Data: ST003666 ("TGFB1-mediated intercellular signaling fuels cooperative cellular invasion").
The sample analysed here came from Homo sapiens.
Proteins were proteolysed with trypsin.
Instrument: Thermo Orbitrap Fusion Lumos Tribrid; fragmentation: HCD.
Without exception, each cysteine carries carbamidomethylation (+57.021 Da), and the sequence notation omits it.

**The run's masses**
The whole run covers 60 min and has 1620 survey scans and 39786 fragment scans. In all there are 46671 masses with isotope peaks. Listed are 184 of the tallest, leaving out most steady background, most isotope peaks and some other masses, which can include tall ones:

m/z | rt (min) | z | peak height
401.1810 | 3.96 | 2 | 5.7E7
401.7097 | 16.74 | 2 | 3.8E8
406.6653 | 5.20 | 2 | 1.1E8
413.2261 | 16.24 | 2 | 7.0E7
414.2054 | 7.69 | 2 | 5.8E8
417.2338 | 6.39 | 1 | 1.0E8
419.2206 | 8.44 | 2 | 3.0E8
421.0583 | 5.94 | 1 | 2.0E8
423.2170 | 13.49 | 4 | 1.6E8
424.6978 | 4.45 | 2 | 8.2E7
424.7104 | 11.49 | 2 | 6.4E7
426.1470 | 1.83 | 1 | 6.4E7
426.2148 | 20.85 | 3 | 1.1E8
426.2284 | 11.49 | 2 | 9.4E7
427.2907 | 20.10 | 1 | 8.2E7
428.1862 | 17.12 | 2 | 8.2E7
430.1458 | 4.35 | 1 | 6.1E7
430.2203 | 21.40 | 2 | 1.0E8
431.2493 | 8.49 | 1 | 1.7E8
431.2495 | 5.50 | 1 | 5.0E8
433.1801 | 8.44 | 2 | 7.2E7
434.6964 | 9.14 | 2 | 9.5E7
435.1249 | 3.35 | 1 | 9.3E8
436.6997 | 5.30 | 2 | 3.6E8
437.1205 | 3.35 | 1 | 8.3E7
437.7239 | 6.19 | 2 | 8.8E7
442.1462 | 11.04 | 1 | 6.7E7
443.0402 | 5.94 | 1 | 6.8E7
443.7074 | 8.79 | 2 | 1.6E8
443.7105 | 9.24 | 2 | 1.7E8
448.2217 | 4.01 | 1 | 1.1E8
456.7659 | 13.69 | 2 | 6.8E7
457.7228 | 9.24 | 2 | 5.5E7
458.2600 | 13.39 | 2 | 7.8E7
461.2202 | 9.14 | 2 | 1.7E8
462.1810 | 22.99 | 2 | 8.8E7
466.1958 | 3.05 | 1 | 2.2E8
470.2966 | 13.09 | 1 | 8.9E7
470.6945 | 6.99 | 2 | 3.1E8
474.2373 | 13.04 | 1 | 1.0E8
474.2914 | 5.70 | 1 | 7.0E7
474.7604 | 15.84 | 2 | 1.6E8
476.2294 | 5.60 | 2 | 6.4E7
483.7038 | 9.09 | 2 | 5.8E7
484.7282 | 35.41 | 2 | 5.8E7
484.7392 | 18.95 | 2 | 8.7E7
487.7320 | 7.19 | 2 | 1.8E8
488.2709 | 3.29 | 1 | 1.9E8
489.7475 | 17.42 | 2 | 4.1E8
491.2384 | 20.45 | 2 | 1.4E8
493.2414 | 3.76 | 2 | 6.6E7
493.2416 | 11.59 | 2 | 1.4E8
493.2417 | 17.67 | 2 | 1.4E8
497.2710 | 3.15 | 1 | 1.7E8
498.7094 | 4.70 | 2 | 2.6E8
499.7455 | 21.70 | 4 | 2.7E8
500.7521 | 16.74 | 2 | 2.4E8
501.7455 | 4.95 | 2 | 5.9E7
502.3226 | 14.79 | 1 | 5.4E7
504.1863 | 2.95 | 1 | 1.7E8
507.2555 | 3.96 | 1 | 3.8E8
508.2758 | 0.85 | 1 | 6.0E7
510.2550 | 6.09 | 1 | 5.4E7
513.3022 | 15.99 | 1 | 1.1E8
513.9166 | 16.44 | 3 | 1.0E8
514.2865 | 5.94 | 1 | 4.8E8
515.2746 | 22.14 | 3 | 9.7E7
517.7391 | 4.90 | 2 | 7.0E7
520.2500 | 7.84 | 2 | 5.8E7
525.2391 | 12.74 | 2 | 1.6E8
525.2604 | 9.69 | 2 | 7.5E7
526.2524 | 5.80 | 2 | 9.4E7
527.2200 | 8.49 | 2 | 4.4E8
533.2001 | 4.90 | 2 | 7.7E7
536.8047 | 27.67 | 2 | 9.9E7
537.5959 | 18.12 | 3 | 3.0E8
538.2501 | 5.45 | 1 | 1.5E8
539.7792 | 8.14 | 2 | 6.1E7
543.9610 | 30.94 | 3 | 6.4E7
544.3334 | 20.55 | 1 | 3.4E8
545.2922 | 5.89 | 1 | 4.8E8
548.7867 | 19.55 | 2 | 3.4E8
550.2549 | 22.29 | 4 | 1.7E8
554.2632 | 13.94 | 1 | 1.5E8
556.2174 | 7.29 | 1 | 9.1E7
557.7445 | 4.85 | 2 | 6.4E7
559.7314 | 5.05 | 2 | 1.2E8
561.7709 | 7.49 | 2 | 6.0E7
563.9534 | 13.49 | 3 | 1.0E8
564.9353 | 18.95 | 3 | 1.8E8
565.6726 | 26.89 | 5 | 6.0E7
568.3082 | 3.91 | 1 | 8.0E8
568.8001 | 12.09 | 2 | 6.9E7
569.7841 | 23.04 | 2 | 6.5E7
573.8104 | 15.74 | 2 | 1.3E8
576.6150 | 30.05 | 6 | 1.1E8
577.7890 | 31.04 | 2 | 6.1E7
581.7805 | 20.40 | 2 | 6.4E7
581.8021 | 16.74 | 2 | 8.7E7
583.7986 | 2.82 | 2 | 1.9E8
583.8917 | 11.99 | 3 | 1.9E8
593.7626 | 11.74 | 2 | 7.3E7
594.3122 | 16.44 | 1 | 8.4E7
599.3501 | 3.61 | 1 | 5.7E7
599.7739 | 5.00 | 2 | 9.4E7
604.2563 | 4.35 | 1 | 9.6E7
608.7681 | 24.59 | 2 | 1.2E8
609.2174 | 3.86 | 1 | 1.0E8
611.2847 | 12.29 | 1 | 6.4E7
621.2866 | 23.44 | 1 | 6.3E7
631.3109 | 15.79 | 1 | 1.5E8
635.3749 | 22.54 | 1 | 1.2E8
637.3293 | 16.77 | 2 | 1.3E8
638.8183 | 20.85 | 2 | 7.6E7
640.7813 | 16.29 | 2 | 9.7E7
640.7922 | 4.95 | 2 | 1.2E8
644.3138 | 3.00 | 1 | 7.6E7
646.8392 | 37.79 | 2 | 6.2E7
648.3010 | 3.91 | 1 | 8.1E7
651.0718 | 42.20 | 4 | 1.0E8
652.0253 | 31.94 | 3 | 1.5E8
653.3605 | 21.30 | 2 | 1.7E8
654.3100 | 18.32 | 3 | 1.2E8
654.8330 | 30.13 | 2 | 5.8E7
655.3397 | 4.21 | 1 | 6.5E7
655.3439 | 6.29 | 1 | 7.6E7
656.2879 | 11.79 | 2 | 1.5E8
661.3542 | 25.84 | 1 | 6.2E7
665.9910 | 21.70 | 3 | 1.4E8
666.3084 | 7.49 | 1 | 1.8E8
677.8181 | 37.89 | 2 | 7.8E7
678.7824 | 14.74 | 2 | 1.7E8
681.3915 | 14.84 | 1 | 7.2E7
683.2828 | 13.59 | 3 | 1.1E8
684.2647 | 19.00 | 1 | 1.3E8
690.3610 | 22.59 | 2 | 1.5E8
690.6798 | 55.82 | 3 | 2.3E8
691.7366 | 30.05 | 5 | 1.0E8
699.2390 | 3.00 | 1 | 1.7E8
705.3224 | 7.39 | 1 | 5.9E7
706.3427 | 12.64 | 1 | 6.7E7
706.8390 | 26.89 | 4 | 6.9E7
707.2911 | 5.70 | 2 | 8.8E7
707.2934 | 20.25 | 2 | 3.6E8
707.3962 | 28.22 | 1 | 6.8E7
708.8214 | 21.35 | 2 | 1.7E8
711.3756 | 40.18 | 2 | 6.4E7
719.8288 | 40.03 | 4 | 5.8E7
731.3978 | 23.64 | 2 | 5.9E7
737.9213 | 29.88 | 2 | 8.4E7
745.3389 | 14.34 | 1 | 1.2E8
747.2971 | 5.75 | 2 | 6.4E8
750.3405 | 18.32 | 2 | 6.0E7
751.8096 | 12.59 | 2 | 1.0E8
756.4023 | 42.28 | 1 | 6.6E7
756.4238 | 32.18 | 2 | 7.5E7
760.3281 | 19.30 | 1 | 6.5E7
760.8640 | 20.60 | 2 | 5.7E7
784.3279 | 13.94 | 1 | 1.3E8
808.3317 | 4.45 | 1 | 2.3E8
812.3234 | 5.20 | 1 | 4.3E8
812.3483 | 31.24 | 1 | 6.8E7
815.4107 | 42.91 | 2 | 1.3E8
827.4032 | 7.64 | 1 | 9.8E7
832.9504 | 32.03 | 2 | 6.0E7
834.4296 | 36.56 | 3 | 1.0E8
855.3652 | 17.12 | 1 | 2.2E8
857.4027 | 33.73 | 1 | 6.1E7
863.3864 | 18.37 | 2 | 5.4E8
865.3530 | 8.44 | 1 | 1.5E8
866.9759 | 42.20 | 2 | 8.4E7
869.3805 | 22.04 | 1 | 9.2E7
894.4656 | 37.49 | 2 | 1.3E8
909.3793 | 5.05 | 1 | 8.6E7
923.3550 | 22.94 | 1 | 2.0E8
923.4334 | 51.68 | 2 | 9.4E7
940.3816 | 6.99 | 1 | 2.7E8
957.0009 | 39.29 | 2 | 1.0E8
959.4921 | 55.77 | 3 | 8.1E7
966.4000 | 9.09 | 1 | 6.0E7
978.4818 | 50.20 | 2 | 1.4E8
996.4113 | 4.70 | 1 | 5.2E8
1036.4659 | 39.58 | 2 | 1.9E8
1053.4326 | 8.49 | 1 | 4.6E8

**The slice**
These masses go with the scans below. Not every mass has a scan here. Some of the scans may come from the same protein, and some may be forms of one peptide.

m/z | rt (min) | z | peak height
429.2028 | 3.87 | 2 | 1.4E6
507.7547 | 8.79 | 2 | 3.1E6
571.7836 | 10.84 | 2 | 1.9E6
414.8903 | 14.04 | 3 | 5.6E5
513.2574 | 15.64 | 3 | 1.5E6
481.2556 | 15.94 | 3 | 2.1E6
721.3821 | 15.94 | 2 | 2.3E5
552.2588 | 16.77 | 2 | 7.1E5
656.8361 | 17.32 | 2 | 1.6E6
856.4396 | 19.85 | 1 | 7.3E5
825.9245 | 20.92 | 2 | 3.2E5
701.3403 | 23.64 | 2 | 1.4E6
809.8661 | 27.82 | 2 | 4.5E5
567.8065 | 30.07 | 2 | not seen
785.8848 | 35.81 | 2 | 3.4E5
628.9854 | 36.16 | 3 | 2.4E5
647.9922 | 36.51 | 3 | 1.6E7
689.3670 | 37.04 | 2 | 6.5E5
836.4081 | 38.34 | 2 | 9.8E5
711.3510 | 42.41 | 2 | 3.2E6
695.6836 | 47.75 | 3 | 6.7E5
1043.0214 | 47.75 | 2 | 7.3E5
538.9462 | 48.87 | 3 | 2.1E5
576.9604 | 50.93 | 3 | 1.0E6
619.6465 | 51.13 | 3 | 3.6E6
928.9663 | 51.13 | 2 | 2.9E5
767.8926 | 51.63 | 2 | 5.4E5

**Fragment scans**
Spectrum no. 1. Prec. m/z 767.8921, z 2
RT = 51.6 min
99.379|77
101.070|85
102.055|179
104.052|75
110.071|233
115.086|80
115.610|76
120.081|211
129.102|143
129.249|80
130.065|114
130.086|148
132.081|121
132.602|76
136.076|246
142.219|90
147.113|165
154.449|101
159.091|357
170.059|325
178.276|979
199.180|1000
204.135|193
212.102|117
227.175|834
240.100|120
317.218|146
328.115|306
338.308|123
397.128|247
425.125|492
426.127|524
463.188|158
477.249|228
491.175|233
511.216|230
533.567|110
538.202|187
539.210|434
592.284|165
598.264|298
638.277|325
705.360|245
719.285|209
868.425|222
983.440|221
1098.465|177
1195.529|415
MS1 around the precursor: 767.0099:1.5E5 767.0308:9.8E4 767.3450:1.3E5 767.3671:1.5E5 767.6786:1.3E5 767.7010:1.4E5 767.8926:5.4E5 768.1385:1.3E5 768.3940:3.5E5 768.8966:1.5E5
Ions assigned: 129.10 y1-H2O, 130.09 y1-NH3, 136.08 immonium Y, 147.11 y1, 199.18 a2, 204.14 y2, 227.18 b2, 317.22 y3, 328.12 internal-PDD, 477.25 y4, 491.18 internal-PDDY, 592.28 y5, 598.26 y10(2+), 705.36 y6, 719.29 internal-PDDYLD, 868.43 y7, 983.44 y8, 1098.47 y9, 1195.53 y10
Candidate: LLLPDDYLDCLGK
ID confidence: 0.99

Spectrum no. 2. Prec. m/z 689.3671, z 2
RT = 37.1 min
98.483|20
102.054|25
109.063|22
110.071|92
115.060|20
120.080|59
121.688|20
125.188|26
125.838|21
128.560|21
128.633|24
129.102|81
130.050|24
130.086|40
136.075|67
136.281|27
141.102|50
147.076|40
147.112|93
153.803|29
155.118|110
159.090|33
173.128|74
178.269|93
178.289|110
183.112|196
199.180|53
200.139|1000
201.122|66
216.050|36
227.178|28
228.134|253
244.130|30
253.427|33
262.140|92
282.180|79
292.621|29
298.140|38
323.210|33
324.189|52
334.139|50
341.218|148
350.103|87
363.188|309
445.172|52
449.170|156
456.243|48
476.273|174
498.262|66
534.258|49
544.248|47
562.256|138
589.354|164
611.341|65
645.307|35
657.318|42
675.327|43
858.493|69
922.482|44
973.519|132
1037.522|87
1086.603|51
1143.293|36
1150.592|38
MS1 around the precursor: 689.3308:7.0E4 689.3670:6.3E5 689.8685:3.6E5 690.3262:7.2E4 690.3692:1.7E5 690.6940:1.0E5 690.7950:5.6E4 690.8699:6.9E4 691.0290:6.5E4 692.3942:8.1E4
Ions assigned: 129.10 y1-H2O, 130.09 y1-NH3, 147.11 y1, 200.14 a2, 228.13 b2, 244.13 y2-H2O, 262.14 y2, 323.21 b3-H2O, 324.19 b3-NH3, 341.22 b3, 350.10 internal-DSM(+15.99), 363.19 y3, 449.17 internal-DSM(+15.99)V, 456.24 b4, 476.27 y4, 589.35 y5, 858.49 y8-CH4SO, 922.48 y8, 973.52 y9-CH4SO, 1037.52 y9, 1086.60 y10-CH4SO, 1150.59 y10
Candidate: NLLDSM(+15.99)VLITDK
ID confidence: 0.99

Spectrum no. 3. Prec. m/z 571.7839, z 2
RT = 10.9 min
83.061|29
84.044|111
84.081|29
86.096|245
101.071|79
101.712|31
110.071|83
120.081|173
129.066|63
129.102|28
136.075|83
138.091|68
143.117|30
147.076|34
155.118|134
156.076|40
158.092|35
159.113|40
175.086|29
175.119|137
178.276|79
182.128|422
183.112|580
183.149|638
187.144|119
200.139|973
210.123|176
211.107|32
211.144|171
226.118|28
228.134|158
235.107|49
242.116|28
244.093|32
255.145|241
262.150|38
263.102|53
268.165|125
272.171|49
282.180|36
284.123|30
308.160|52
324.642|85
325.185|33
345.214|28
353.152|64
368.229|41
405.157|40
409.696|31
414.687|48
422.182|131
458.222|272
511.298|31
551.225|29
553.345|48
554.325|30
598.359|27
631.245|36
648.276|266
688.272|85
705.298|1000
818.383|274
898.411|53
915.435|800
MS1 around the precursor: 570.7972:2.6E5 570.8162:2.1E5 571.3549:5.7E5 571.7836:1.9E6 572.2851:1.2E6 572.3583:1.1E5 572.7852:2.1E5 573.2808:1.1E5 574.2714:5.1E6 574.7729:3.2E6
Ions assigned: 84.04 immonium E-H2O, 86.10 immonium L/I, 101.07 a1, 158.09 y1-NH3, 175.12 y1, 183.15 internal-PL-CO, 200.14 a2, 210.12 b2-H2O, 211.11 b2-NH3, 211.14 internal-PL, 228.13 b2, 262.15 y2, 268.17 internal-PLG, 284.12 internal-GPE, 308.16 b3-NH3, 324.64 y5(2+), 325.19 b3, 353.15 y6(2+), 405.16 y3-NH3, 409.70 y7(2+), 422.18 y3, 458.22 y8(2+), 551.23 y4, 631.25 y5-NH3, 648.28 y5, 688.27 y6-NH3, 705.30 y6, 818.38 y7, 898.41 y8-NH3, 915.44 y8
Candidate: QVPLGPECSR
ID confidence: 0.99

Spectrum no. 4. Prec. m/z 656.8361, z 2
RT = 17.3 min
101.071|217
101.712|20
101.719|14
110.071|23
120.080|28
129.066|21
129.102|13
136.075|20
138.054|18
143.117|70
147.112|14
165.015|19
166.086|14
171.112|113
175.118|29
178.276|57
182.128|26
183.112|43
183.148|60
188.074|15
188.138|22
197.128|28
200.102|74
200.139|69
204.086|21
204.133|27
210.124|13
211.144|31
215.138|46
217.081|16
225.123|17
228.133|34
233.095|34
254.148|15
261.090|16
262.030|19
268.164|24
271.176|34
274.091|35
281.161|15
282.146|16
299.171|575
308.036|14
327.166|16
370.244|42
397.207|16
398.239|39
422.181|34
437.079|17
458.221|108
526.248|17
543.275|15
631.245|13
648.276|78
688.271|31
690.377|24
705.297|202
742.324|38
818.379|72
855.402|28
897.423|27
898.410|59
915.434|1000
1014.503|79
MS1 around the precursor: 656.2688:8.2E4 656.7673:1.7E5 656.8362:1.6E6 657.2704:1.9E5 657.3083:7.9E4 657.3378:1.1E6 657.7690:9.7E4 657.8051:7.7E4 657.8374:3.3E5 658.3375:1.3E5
Compared with scan 3, this peptide measures about 170.10 Da heavier. Recurring here: that scan's y1, y3, y5, y6, y7, y8 and y8(2+). Shifted by that mass: that scan's b2 to 398.24 (b4 here).
Ions assigned: 101.07 immonium Q, 143.12 a2, 171.11 b2, 175.12 y1, 183.15 internal-PL-CO, 197.13 internal-VP, 200.10 internal-AQ, 200.14 internal-QV-CO, 211.14 internal-PL, 228.13 internal-QV, 268.16 internal-PLG, 271.18 a3, 281.16 b3-H2O, 282.15 b3-NH3, 299.17 b3, 370.24 a4, 397.21 internal-LGPE, 398.24 b4, 422.18 y3, 458.22 y8(2+), 631.25 y5-NH3, 648.28 y5, 688.27 y6-NH3, 705.30 y6, 818.38 y7, 897.42 y8-H2O, 898.41 y8-NH3, 915.43 y8, 1014.50 y9
Candidate: VAQVPLGPECSR
ID confidence: 0.99

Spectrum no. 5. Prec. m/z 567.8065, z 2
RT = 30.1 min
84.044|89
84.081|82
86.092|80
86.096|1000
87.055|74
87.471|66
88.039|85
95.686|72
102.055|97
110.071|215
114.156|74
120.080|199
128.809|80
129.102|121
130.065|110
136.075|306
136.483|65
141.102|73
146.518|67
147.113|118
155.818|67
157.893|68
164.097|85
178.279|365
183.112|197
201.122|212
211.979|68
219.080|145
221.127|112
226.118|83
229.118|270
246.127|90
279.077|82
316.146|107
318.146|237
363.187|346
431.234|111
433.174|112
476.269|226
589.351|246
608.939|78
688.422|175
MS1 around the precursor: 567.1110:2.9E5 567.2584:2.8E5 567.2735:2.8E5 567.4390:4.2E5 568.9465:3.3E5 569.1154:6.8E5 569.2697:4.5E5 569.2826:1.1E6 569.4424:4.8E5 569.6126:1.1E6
Relative to scan 2, the neutral mass is about 243.12 Da lighter. The peaks in common include scan 2's y1, y3, y4 and y5.
Ions assigned: 84.08 immonium K-NH3, 86.10 immonium L/I, 88.04 immonium D, 129.10 y1-H2O, 147.11 y1, 201.12 a2, 219.08 internal-SM, 229.12 b2, 316.15 b3, 318.15 internal-SMV, 363.19 y3, 431.23 internal-SMVL, 433.17 internal-DSMV, 476.27 y4, 589.35 y5, 688.42 y6
Candidate: LDSMVLITDK
ID confidence: 0.99

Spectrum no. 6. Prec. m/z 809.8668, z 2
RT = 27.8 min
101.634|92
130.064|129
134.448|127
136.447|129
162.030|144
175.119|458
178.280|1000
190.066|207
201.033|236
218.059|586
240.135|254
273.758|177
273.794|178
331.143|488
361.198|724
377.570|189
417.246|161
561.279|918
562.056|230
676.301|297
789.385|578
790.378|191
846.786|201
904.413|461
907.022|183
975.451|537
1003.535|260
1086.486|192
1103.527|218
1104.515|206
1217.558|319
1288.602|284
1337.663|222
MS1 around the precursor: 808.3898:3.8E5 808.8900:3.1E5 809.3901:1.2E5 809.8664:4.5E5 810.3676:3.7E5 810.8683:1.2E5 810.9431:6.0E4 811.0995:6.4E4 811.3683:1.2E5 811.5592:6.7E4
Ions assigned: 175.12 y1, 190.07 a2, 218.06 b2, 331.14 b3, 361.20 y2, 561.28 y4, 676.30 y5, 789.39 y6, 904.41 y7, 975.45 y8, 1086.49 y9-NH3, 1103.53 y9, 1217.56 y10, 1288.60 y11
Candidate: GCLANQADLDAEWR
ID confidence: 0.99

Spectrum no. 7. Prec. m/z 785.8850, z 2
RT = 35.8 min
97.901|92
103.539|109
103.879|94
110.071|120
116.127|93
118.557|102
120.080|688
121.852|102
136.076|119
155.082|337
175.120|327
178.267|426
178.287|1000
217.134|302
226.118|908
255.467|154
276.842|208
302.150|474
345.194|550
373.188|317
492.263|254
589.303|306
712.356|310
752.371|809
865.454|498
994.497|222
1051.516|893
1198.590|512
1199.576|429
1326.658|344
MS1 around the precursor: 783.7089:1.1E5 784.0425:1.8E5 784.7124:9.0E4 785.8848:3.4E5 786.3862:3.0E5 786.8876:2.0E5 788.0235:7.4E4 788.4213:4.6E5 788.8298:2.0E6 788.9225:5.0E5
Ions assigned: 120.08 immonium F, 136.08 immonium Y, 155.08 internal-PG, 175.12 y1, 217.13 a2, 226.12 internal-PGA, 302.15 b3, 345.19 a4, 373.19 b4, 589.30 y5, 712.36 y13(2+), 752.37 y6, 865.45 y7, 994.50 y8, 1051.52 y9, 1198.59 y10, 1326.66 y12
Candidate: FPGAFGELYTQNAR
ID confidence: 0.99

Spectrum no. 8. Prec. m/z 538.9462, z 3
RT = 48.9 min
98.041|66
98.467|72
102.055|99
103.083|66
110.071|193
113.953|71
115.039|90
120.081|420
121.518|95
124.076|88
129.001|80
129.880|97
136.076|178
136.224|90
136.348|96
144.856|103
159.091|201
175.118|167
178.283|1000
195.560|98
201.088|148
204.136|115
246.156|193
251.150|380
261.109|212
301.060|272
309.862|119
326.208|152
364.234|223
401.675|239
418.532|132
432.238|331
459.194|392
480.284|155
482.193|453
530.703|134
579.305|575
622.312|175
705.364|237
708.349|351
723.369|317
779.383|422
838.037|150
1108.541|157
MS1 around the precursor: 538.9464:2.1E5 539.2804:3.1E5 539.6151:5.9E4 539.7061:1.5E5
Ions assigned: 102.06 immonium E, 110.07 immonium H, 120.08 immonium F, 159.09 immonium W, 175.12 y1, 201.09 internal-AE, 246.16 y2, 251.15 b2, 364.23 b3, 432.24 y3, 579.31 y4, 622.31 b5, 705.36 b6-H2O, 708.35 y5, 723.37 b6, 779.38 y6
Candidate: LHLEETLAEFWAR
ID confidence: 0.99

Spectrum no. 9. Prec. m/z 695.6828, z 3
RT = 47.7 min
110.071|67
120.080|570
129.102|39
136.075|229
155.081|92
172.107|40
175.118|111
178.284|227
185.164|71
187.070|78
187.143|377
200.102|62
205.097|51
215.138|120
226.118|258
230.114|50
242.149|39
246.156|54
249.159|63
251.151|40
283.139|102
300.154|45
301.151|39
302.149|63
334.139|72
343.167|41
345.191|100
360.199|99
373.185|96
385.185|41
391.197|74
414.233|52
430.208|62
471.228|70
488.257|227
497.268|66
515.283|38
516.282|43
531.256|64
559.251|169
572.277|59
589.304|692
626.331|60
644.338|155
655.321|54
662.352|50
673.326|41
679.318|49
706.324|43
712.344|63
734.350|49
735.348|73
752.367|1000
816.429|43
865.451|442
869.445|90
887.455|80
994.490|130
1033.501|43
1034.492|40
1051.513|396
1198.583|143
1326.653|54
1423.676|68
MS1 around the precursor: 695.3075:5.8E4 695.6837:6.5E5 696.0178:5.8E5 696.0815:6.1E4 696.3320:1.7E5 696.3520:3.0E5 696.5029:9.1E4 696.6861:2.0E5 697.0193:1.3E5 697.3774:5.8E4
Against scan 7, the neutral mass is about 514.27 Da heavier. Shared peaks include that scan's y5, y6, y7, y8, y9, y10, y12 and y13(2+). Shifted by that mass: that scan's b3 to 816.43 (b8 here), b4 to 887.46 (b9 here).
Ions assigned: 120.08 immonium F, 136.08 immonium Y, 155.08 internal-PG, 172.11 internal-QA-CO, 175.12 y1, 187.07 internal-GE, 187.14 a2, 200.10 internal-QA, 205.10 internal-FG, 215.14 b2, 226.12 internal-PGA, 230.11 internal-TQ, 242.15 internal-LQ, 246.16 y2, 283.14 internal-QAT-H2O, 300.15 internal-GEL, 301.15 internal-QAT, 302.15 internal-FPG, 334.14 internal-FGE, 343.17 y3-NH3, 360.20 y3, 373.19 internal-FPGA, 414.23 b4, 430.21 internal-PGAFG, 471.23 y4-NH3, 488.26 y4, 497.27 b5-H2O, 515.28 b5, 559.25 internal-PGAFGE, 572.28 y5-NH3, 589.30 y5, 644.34 b6-H2O, 655.32 y12-NH3(2+), 662.35 b6, 712.34 y13(2+), 734.35 y6-H2O, 735.35 y6-NH3, 752.37 y6, 816.43 b8, 865.45 y7, 869.45 b9-H2O, 887.46 b9, 994.49 y8, 1033.50 y9-H2O, 1034.49 y9-NH3, 1051.51 y9, 1198.58 y10, 1326.65 y12, 1423.68 y13
Candidate: TLQATFPGAFGELYTQNAR
ID confidence: 0.99

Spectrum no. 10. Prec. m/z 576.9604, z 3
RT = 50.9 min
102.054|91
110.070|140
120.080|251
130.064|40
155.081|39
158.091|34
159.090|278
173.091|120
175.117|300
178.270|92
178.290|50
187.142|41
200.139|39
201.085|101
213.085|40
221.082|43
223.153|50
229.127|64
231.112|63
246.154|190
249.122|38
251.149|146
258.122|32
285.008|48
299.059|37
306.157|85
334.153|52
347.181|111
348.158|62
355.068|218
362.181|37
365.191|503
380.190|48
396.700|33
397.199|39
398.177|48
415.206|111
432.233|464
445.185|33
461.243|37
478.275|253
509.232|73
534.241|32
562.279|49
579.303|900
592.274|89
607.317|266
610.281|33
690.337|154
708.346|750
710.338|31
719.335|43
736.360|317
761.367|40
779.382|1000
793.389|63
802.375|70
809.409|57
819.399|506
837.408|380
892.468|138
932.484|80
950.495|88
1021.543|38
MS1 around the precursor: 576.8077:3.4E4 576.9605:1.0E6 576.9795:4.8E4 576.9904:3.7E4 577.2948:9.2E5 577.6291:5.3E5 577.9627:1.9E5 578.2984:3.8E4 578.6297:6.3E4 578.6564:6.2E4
Relative to scan 8, this peptide measures about 114.04 Da heavier. Recurring here: that scan's y1, y2, y3, y4, y5 and y6. Shifted by that mass: scan 8's b2 to 365.19 (b3 here), b3 to 478.28 (b4 here), b5 to 736.36 (b6 here), b6 to 837.41 (b7 here).
Ions assigned: 102.05 immonium E, 110.07 immonium H, 120.08 immonium F, 158.09 y1-NH3, 159.09 immonium W, 173.09 internal-AE-CO, 175.12 y1, 200.14 a2, 201.09 internal-AE, 223.15 internal-LH-CO, 229.13 y2-NH3, 246.15 y2, 251.15 internal-LH, 258.12 internal-WA, 306.16 internal-FW-CO, 334.15 internal-FW, 347.18 b3-H2O, 362.18 internal-HLE-H2O, 365.19 b3, 380.19 internal-HLE, 415.21 y3-NH3, 432.23 y3, 461.24 b4-NH3, 478.28 b4, 509.23 internal-HLEE, 562.28 y4-NH3, 579.30 y4, 607.32 b5, 690.34 y5-H2O, 708.35 y5, 719.34 b6-NH3, 736.36 b6, 761.37 y6-H2O, 779.38 y6, 809.41 a7, 819.40 b7-H2O, 837.41 b7, 892.47 y7, 932.48 b8-H2O, 950.50 b8, 1021.54 b9
Candidate: NLHLEETLAEFWAR
ID confidence: 0.99

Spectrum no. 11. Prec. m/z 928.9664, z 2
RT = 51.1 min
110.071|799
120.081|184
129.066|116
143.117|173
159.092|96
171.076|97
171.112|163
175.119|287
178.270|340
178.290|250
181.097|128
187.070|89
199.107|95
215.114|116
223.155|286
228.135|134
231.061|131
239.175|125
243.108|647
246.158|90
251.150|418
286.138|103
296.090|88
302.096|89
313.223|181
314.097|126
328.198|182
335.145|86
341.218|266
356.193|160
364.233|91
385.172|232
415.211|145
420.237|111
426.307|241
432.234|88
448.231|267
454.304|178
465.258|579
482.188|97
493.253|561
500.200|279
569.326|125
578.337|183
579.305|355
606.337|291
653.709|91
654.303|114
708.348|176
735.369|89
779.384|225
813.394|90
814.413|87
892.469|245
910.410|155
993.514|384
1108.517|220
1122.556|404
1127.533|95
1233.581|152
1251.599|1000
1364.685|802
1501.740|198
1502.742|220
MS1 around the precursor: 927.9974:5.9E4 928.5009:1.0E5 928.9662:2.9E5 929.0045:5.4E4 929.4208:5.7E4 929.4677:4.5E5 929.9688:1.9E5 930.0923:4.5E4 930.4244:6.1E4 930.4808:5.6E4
Compared with scan 10, this peptide measures about 128.06 Da heavier. Recurring here: scan 10's y1, y2, y3, y4, y5, y6 and y7. Shifted by that mass: scan 10's b3 to 493.25 (b5 here), b4 to 606.34 (b6 here), b5 to 735.37 (b7 here).
Ions assigned: 110.07 immonium H, 120.08 immonium F, 129.07 b2, 159.09 immonium W, 175.12 y1, 215.11 a3, 223.16 internal-LH-CO, 228.14 internal-NL, 243.11 b3, 246.16 y2, 251.15 internal-LH, 328.20 a4, 356.19 b4, 364.23 internal-LHL, 415.21 y3-NH3, 432.23 y3, 465.26 a5, 493.25 b5, 578.34 a6, 579.31 y4, 606.34 b6, 708.35 y5, 735.37 b7, 779.38 y6, 892.47 y7, 993.51 y8, 1122.56 y9, 1233.58 y10-H2O, 1251.60 y10, 1364.69 y11, 1501.74 y12, 1502.74 y12 M+1
Candidate: GANLHLEETLAEFWAR
ID confidence: 0.99

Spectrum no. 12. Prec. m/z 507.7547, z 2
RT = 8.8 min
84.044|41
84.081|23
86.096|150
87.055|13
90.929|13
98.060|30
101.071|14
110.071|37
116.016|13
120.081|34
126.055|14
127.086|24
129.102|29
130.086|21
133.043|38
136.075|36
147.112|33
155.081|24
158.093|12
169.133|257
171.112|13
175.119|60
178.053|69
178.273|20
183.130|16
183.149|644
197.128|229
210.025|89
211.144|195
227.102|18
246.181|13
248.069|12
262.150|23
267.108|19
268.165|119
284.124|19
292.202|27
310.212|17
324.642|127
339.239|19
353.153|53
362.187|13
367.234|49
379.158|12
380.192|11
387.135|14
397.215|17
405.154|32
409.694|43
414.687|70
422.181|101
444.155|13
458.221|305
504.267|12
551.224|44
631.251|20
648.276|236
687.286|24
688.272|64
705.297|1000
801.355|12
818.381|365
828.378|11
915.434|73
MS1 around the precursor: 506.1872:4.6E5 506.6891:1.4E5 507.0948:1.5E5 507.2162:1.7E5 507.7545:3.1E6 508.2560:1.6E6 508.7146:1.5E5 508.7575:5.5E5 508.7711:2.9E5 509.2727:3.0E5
Relative to scan 3, the neutral mass is about 128.06 Da lighter. Recurring here: that scan's y5, y5(2+), y6, y6(2+), y7, y7(2+), y8 and y8(2+). Shifted by that mass: scan 3's b3 to 197.13 (b2 here).
Ions assigned: 84.04 immonium E-H2O, 86.10 immonium L/I, 127.09 internal-GP-CO, 133.04 immonium C(cam), 155.08 internal-GP, 158.09 y1-NH3, 169.13 a2, 171.11 internal-LG, 175.12 y1, 183.15 internal-PL-CO, 197.13 b2, 211.14 internal-PL, 227.10 internal-PE, 248.07 internal-CS, 262.15 y2, 267.11 y4-H2O(2+), 268.17 internal-PLG, 284.12 internal-GPE, 292.20 b3-H2O, 310.21 b3, 324.64 y5(2+), 339.24 a4, 353.15 y6(2+), 367.23 b4, 387.14 internal-PEC, 405.15 y3-NH3, 409.69 y7(2+), 422.18 y3, 444.16 internal-GPEC, 458.22 y8(2+), 551.22 y4, 631.25 y5-NH3, 648.28 y5, 687.29 y6-H2O, 688.27 y6-NH3, 705.30 y6, 801.36 y7-NH3, 818.38 y7, 915.43 y8
Candidate: VPLGPECSR
ID confidence: 0.99

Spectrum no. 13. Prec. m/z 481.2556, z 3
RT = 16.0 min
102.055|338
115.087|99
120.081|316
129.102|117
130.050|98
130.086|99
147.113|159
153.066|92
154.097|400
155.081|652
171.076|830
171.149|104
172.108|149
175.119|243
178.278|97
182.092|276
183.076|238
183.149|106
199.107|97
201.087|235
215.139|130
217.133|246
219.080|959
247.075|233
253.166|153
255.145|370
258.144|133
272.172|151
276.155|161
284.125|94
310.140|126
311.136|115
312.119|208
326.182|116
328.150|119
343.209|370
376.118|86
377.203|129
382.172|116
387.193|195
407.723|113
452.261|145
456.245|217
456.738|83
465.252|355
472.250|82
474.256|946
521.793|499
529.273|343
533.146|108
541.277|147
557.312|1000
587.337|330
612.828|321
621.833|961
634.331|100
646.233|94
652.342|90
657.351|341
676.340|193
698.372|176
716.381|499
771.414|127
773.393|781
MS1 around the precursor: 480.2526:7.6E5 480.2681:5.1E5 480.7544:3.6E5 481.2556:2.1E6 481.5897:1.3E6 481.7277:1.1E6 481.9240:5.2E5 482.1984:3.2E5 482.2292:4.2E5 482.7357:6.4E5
Ions assigned: 102.06 immonium E, 120.08 immonium F, 172.11 y3(2+), 175.12 y1, 182.09 b2-H2O, 183.08 b2-NH3, 201.09 internal-AE, 255.15 y2-NH3, 272.17 y2, 311.14 b3-H2O, 312.12 b3-NH3, 326.18 y3-NH3, 343.21 y3, 382.17 b4-H2O, 456.25 y8-H2O(2+), 456.74 y8-NH3(2+), 465.25 y8(2+), 472.25 y4, 521.79 y9(2+), 529.27 y5, 541.28 b10-H2O(2+), 557.31 y10(2+), 612.83 y11-H2O(2+), 621.83 y11(2+), 634.33 b12(2+), 652.34 b6-NH3, 657.35 y12(2+), 676.34 y6, 773.39 y7
Candidate: QAEALRPFGEAPR
ID confidence: 0.99

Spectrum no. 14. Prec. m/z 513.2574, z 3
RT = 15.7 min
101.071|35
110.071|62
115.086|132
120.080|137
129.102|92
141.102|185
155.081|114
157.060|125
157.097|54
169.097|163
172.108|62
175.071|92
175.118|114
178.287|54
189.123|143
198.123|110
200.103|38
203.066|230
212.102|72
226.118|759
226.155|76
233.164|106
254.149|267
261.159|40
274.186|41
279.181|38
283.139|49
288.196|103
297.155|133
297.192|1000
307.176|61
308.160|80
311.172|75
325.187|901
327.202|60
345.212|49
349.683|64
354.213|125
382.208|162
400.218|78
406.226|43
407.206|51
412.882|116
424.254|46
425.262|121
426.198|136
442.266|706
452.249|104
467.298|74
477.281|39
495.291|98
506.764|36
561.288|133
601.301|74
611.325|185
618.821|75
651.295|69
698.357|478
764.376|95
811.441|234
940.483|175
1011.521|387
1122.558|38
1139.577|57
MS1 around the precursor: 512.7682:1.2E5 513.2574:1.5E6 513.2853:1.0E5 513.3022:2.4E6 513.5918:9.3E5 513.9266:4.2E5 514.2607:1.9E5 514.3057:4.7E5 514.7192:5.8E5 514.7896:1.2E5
Ions assigned: 101.07 immonium Q, 110.07 immonium H, 175.07 a2, 175.12 y1, 203.07 b2, 297.16 internal-PQA, 325.19 internal-VPQ, 349.68 y6(2+), 406.23 y7(2+), 412.88 y11(3+), 425.26 y3, 426.20 internal-PQAE, 561.29 y10-H2O(2+), 611.33 y5, 618.82 y11(2+), 698.36 y6, 811.44 y7, 940.48 y8, 1011.52 y9, 1122.56 y10-NH3, 1139.58 y10
Candidate: SDVPQAEISGEHLR
ID confidence: 0.99

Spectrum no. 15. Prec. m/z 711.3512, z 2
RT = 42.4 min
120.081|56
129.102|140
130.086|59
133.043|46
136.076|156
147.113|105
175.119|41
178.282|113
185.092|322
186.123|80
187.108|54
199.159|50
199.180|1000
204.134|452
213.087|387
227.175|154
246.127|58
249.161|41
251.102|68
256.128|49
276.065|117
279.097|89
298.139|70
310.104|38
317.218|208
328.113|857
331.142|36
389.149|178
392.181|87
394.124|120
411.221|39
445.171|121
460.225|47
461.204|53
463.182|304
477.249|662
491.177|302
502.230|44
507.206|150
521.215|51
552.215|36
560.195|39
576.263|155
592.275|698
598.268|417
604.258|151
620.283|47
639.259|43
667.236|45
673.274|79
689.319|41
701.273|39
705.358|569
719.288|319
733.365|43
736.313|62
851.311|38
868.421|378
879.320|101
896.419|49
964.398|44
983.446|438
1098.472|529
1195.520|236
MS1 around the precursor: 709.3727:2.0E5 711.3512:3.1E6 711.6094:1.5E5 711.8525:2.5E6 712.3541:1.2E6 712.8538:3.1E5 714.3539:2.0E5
Compared with scan 1, this peptide measures about 113.08 Da lighter. Shared peaks include that scan's y4, y5, y6, y7, y8, y9, y10 and y10(2+).
Ions assigned: 129.10 y1-H2O, 130.09 y1-NH3, 133.04 immonium C(cam), 136.08 immonium Y, 147.11 y1, 185.09 internal-PD-CO, 186.12 y2-H2O, 187.11 y2-NH3, 199.18 a2, 204.13 y2, 213.09 internal-PD, 227.18 b2, 251.10 internal-DY-CO, 276.07 internal-DC, 279.10 internal-DY, 317.22 y3, 328.11 internal-PDD, 331.14 internal-CLG, 389.15 internal-LDC, 392.18 internal-DYL, 394.12 internal-DDY, 460.23 y4-NH3, 477.25 y4, 491.18 internal-PDDY, 502.23 internal-LDCL, 507.21 internal-DDYL, 552.22 internal-YLDC, 592.28 y5, 598.27 y10(2+), 604.26 internal-PDDYL, 705.36 y6, 719.29 internal-PDDYLD, 868.42 y7, 983.45 y8, 1098.47 y9, 1195.52 y10
Candidate: LLPDDYLDCLGK
ID confidence: 0.99

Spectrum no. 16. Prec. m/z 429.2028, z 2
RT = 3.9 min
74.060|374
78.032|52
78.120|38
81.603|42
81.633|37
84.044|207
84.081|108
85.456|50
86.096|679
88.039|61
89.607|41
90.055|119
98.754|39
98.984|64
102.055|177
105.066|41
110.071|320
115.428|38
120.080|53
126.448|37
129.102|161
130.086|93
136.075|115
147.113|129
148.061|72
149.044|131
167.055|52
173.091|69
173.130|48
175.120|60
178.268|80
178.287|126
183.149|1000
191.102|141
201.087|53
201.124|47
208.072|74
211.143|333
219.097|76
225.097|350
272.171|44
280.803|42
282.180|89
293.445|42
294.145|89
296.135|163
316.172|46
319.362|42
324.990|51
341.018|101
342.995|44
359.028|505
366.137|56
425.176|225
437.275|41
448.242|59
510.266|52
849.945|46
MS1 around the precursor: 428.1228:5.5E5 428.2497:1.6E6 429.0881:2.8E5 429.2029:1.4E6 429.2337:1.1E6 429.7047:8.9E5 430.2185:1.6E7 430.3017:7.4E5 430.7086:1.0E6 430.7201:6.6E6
Ions assigned: 74.06 immonium T, 84.04 immonium E-H2O, 86.10 immonium L/I, 90.06 y1, 102.06 immonium E, 110.07 immonium H, 173.09 y2-H2O, 191.10 y2, 225.10 b2, 296.14 b3, 425.18 b4
Candidate: SHAELETA
ID confidence: 0.95

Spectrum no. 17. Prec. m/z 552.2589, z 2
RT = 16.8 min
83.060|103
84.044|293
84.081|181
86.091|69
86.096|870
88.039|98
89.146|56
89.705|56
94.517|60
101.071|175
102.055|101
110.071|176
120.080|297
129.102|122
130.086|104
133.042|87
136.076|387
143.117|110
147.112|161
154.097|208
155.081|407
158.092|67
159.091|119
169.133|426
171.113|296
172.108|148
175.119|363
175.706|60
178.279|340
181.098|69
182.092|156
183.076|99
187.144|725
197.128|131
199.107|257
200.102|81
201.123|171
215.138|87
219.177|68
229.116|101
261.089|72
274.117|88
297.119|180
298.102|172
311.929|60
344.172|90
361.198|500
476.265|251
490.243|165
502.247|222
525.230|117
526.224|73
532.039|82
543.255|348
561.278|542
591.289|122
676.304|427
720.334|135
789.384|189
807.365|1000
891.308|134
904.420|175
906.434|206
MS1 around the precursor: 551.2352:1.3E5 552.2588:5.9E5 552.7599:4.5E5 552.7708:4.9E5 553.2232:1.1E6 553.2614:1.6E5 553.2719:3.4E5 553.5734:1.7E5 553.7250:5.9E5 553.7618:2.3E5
Relative to scan 6, the neutral mass is about 515.22 Da lighter. Recurring here: scan 6's y1, y2, y4, y5, y6 and y7.
Ions assigned: 84.04 immonium E-H2O, 86.10 immonium L/I, 88.04 immonium D, 101.07 a1, 102.06 immonium E, 158.09 y1-NH3, 159.09 immonium W, 172.11 a2, 175.12 y1, 182.09 b2-H2O, 183.08 b2-NH3, 200.10 b2, 297.12 b3-H2O, 298.10 b3-NH3, 344.17 y2-NH3, 361.20 y2, 490.24 y3, 525.23 b5-H2O, 526.22 b5-NH3, 543.26 p-H2O(2+), 561.28 y4, 676.30 y5, 789.38 y6, 904.42 y7
Candidate: QADLDAEWR
ID confidence: 0.99

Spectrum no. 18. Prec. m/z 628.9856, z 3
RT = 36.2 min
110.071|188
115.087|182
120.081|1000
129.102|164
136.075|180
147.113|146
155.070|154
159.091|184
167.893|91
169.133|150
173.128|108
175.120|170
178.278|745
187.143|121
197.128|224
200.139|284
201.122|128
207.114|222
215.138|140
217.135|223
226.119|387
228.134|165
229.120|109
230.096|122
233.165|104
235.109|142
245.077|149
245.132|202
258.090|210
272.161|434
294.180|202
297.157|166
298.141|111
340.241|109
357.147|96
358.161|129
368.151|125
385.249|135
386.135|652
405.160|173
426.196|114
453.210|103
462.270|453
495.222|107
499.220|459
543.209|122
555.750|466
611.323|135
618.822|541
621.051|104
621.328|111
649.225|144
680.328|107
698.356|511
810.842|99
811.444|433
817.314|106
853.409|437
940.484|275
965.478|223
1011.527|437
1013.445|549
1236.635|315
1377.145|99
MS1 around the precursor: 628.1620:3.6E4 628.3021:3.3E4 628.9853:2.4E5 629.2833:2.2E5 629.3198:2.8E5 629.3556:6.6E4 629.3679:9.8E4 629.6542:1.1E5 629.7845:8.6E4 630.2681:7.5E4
Compared with scan 14, the neutral mass is about 347.18 Da heavier. Recurring here: that scan's y1, y5, y6, y7, y8, y9 and y11(2+).
Ions assigned: 110.07 immonium H, 120.08 immonium F, 175.12 y1, 207.11 a2, 235.11 b2, 297.16 internal-PQA, 426.20 internal-PQAE, 611.32 y5, 618.82 y11(2+), 698.36 y6, 811.44 y7, 940.48 y8, 1011.53 y9, 1236.64 y11
Candidate: FSLSDVPQAEISGEHLR
ID confidence: 0.99

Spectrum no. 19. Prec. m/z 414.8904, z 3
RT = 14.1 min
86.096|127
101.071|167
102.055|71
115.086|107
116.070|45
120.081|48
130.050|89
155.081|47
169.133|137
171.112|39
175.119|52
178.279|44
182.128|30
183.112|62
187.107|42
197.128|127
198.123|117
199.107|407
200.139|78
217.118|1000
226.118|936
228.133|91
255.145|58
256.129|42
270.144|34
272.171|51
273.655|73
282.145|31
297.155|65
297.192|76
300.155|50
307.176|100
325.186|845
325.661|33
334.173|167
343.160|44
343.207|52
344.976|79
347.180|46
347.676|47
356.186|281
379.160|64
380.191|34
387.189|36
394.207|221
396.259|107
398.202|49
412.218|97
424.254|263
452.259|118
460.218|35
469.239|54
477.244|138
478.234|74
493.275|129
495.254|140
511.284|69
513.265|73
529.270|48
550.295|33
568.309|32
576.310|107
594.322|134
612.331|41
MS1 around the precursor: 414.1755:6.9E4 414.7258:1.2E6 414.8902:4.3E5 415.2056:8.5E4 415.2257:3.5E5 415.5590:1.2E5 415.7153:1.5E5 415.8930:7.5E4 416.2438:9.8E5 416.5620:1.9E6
Compared with scan 13, the neutral mass is about 199.10 Da lighter. Recurring here: that scan's y1, y2, y3 and y5.
Ions assigned: 86.10 immonium L/I, 102.06 a1, 120.08 immonium F, 175.12 y1, 255.15 y2-NH3, 272.17 y2, 343.21 y3, 452.26 b4-H2O, 477.24 b9-H2O(2+), 529.27 y5, 550.30 b5-NH3
Candidate: EALRPFGEAPR
ID confidence: 0.60

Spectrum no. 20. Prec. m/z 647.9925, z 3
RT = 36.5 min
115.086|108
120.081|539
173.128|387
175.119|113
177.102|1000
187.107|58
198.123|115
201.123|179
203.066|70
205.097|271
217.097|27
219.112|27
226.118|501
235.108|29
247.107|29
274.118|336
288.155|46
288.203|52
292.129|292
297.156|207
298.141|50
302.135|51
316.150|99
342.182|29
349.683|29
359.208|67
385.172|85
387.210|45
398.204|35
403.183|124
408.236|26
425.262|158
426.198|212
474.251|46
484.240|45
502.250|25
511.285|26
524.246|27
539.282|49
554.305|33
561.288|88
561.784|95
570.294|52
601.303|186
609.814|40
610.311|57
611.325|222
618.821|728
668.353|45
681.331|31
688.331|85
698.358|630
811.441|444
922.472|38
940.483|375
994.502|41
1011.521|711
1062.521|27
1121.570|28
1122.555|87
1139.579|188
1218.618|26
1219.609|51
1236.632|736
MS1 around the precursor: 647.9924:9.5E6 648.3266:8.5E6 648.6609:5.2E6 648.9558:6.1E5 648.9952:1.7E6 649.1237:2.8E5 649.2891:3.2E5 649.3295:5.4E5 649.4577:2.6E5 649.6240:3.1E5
Against scan 18, the neutral mass is about 57.02 Da heavier. Shared peaks include that scan's y1, y5, y6, y7, y8, y9, y11 and y11(2+). Shifted by that mass: scan 18's b2 to 292.13 (b3 here).
Ions assigned: 120.08 immonium F, 173.13 internal-SL-CO, 175.12 y1, 177.10 a2, 198.12 internal-PQ-CO, 201.12 internal-SL, 203.07 internal-SD, 205.10 b2, 217.10 internal-FS-H2O, 226.12 internal-PQ, 235.11 internal-FS, 274.12 b3-H2O, 288.16 internal-SLS, 288.20 y2, 292.13 b3, 297.16 internal-PQA, 298.14 internal-LSD-H2O, 302.14 internal-SDV, 316.15 internal-LSD, 349.68 y6(2+), 403.18 internal-SLSD, 408.24 y3-NH3, 425.26 y3, 426.20 internal-PQAE, 539.28 internal-PQAEI, 554.31 y4, 561.29 y10-H2O(2+), 561.78 y10-NH3(2+), 570.29 y10(2+), 609.81 y11-H2O(2+), 610.31 y11-NH3(2+), 611.33 y5, 618.82 y11(2+), 668.35 y12(2+), 681.33 y6-NH3, 688.33 b7-H2O, 698.36 y6, 811.44 y7, 922.47 y8-H2O, 940.48 y8, 994.50 y9-NH3, 1011.52 y9, 1121.57 y10-H2O, 1122.56 y10-NH3, 1139.58 y10, 1218.62 y11-H2O, 1219.61 y11-NH3, 1236.63 y11
Candidate: GFSLSDVPQAEISGEHLR
ID confidence: 0.99

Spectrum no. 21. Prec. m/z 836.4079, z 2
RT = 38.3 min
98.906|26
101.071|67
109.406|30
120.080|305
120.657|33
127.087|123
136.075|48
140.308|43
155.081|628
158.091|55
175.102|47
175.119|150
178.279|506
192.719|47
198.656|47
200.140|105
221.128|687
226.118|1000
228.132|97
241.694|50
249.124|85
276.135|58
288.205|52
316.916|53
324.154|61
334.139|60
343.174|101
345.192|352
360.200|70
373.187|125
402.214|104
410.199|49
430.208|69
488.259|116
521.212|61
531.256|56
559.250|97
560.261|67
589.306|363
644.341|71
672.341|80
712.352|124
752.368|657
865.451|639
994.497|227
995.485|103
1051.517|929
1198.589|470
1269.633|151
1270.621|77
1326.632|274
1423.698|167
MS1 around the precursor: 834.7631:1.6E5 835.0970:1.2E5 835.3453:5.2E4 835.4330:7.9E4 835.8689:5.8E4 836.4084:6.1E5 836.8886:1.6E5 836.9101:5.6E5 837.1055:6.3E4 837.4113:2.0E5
Relative to scan 7, this peptide measures about 101.05 Da heavier. Recurring here: scan 7's y5, y6, y7, y8, y9, y10, y12 and y13(2+).
Ions assigned: 101.07 immonium Q, 120.08 immonium F, 127.09 internal-PG-CO, 136.08 immonium Y, 155.08 internal-PG, 158.09 y1-NH3, 175.12 y1, 221.13 a2, 226.12 internal-PGA, 249.12 b2, 276.14 internal-GAF, 334.14 internal-FGE, 343.17 y3-NH3, 360.20 y3, 373.19 internal-FPGA, 430.21 internal-PGAFG, 488.26 y4, 559.25 internal-PGAFGE, 589.31 y5, 712.35 y13(2+), 752.37 y6, 865.45 y7, 994.50 y8, 1051.52 y9, 1198.59 y10, 1269.63 y11, 1326.63 y12, 1423.70 y13
Candidate: TFPGAFGELYTQNAR
ID confidence: 0.99

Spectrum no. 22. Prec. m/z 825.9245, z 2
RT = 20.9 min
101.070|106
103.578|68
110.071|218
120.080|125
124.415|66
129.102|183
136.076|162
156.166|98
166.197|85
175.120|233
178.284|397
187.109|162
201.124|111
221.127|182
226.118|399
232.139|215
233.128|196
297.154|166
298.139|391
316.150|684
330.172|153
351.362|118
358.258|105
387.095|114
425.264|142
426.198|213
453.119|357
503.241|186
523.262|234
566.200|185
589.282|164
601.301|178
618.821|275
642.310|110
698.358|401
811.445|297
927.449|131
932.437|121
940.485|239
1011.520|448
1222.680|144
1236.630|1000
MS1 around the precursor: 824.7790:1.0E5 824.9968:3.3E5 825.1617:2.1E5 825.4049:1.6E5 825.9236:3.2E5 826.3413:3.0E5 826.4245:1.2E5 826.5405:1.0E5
Relative to scan 14, this peptide measures about 113.08 Da heavier. The peaks in common include scan 14's y1, y3, y6, y7, y8, y9 and y11(2+). Moved by the same mass: scan 14's b2 to 316.15 (b3 here).
Ions assigned: 101.07 immonium Q, 110.07 immonium H, 175.12 y1, 201.12 b2, 226.12 internal-PQ, 297.15 internal-PQA, 298.14 b3-H2O, 316.15 b3, 425.26 y3, 426.20 internal-PQAE, 618.82 y11(2+), 698.36 y6, 811.45 y7, 940.49 y8, 1011.52 y9, 1236.63 y11
Candidate: LSDVPQAEISGEHLR
ID confidence: 0.99

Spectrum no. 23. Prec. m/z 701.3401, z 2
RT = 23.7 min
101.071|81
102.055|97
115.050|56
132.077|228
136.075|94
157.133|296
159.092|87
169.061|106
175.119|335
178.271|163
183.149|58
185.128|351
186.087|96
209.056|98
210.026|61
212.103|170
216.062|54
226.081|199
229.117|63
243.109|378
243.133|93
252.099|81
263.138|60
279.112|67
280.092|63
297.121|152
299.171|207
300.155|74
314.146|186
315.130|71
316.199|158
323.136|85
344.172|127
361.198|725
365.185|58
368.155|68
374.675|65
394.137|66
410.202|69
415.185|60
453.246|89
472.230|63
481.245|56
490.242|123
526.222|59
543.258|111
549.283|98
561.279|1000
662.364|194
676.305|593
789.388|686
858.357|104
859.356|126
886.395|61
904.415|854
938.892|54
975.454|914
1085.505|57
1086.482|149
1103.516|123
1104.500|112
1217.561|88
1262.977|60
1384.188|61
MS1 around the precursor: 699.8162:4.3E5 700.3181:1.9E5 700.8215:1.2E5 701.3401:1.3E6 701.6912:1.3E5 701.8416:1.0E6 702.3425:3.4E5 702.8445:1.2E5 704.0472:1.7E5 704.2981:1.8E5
Compared with scan 6, this peptide measures about 217.05 Da lighter. Recurring here: that scan's y2, y4, y5, y6, y7, y8, y9 and y10.
Ions assigned: 101.07 immonium Q, 102.06 immonium E, 157.13 a2, 159.09 immonium W, 175.12 y1, 185.13 b2, 186.09 internal-AN, 229.12 internal-DL, 243.11 internal-NQ, 299.17 b3, 300.16 internal-ADL, 314.15 internal-ANQ, 315.13 internal-QAD, 344.17 y2-NH3, 361.20 y2, 410.20 b4-NH3, 415.19 internal-ADLD, 472.23 y3-H2O, 481.25 b5-NH3, 490.24 y3, 561.28 y4, 676.31 y5, 789.39 y6, 904.42 y7, 975.45 y8, 1085.51 y9-H2O, 1086.48 y9-NH3, 1103.52 y9, 1217.56 y10
Candidate: LANQADLDAEWR
ID confidence: 0.99

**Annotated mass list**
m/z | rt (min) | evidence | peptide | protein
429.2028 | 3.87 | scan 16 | SHAELETA | GPC1
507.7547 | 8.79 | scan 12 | VPLGPECSR | GPC1
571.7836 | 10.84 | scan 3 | QVPLGPECSR | GPC1
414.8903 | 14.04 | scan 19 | EALRPFGEAPR (uncertain) | GPC1, if the peptide is right
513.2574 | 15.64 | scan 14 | SDVPQAEISGEHLR | GPC1
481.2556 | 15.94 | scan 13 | QAEALRPFGEAPR | GPC1
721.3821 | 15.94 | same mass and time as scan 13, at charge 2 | QAEALRPFGEAPR | GPC1
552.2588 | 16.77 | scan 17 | QADLDAEWR | GPC1
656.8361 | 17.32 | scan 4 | VAQVPLGPECSR | GPC1
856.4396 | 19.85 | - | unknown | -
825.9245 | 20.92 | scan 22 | LSDVPQAEISGEHLR | GPC1
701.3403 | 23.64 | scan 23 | LANQADLDAEWR | GPC1
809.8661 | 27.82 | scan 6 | GCLANQADLDAEWR | GPC1
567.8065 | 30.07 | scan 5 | LDSMVLITDK | GPC1
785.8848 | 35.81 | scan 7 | FPGAFGELYTQNAR | GPC1
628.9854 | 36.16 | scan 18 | FSLSDVPQAEISGEHLR | GPC1
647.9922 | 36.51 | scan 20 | GFSLSDVPQAEISGEHLR | GPC1
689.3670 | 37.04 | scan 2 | NLLDSM(+15.99)VLITDK | GPC1
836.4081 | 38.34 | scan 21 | TFPGAFGELYTQNAR | GPC1
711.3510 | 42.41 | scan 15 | LLPDDYLDCLGK | GPC1
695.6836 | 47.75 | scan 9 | TLQATFPGAFGELYTQNAR | GPC1
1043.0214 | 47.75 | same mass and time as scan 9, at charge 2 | TLQATFPGAFGELYTQNAR | GPC1
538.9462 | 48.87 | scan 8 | LHLEETLAEFWAR | GPC1
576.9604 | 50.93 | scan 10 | NLHLEETLAEFWAR | GPC1
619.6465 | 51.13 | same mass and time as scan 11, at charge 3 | GANLHLEETLAEFWAR | GPC1
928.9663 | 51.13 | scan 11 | GANLHLEETLAEFWAR | GPC1
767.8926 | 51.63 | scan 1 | LLLPDDYLDCLGK | GPC1

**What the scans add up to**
- Scans 1, 2, 3, 4, 5, 6, 7, 8, 9, 10, 11, 12, 13, 14, 15, 16, 17, 18, 20, 21, 22 and 23: 22 peptides of Glypican-1 (GPC1, P35052). These scans cover residues 43-60, 81-88, 121-139, 154-169, 182-207, 237-248 and 278-303 of its 558 residues. Scan 19 may belong here too.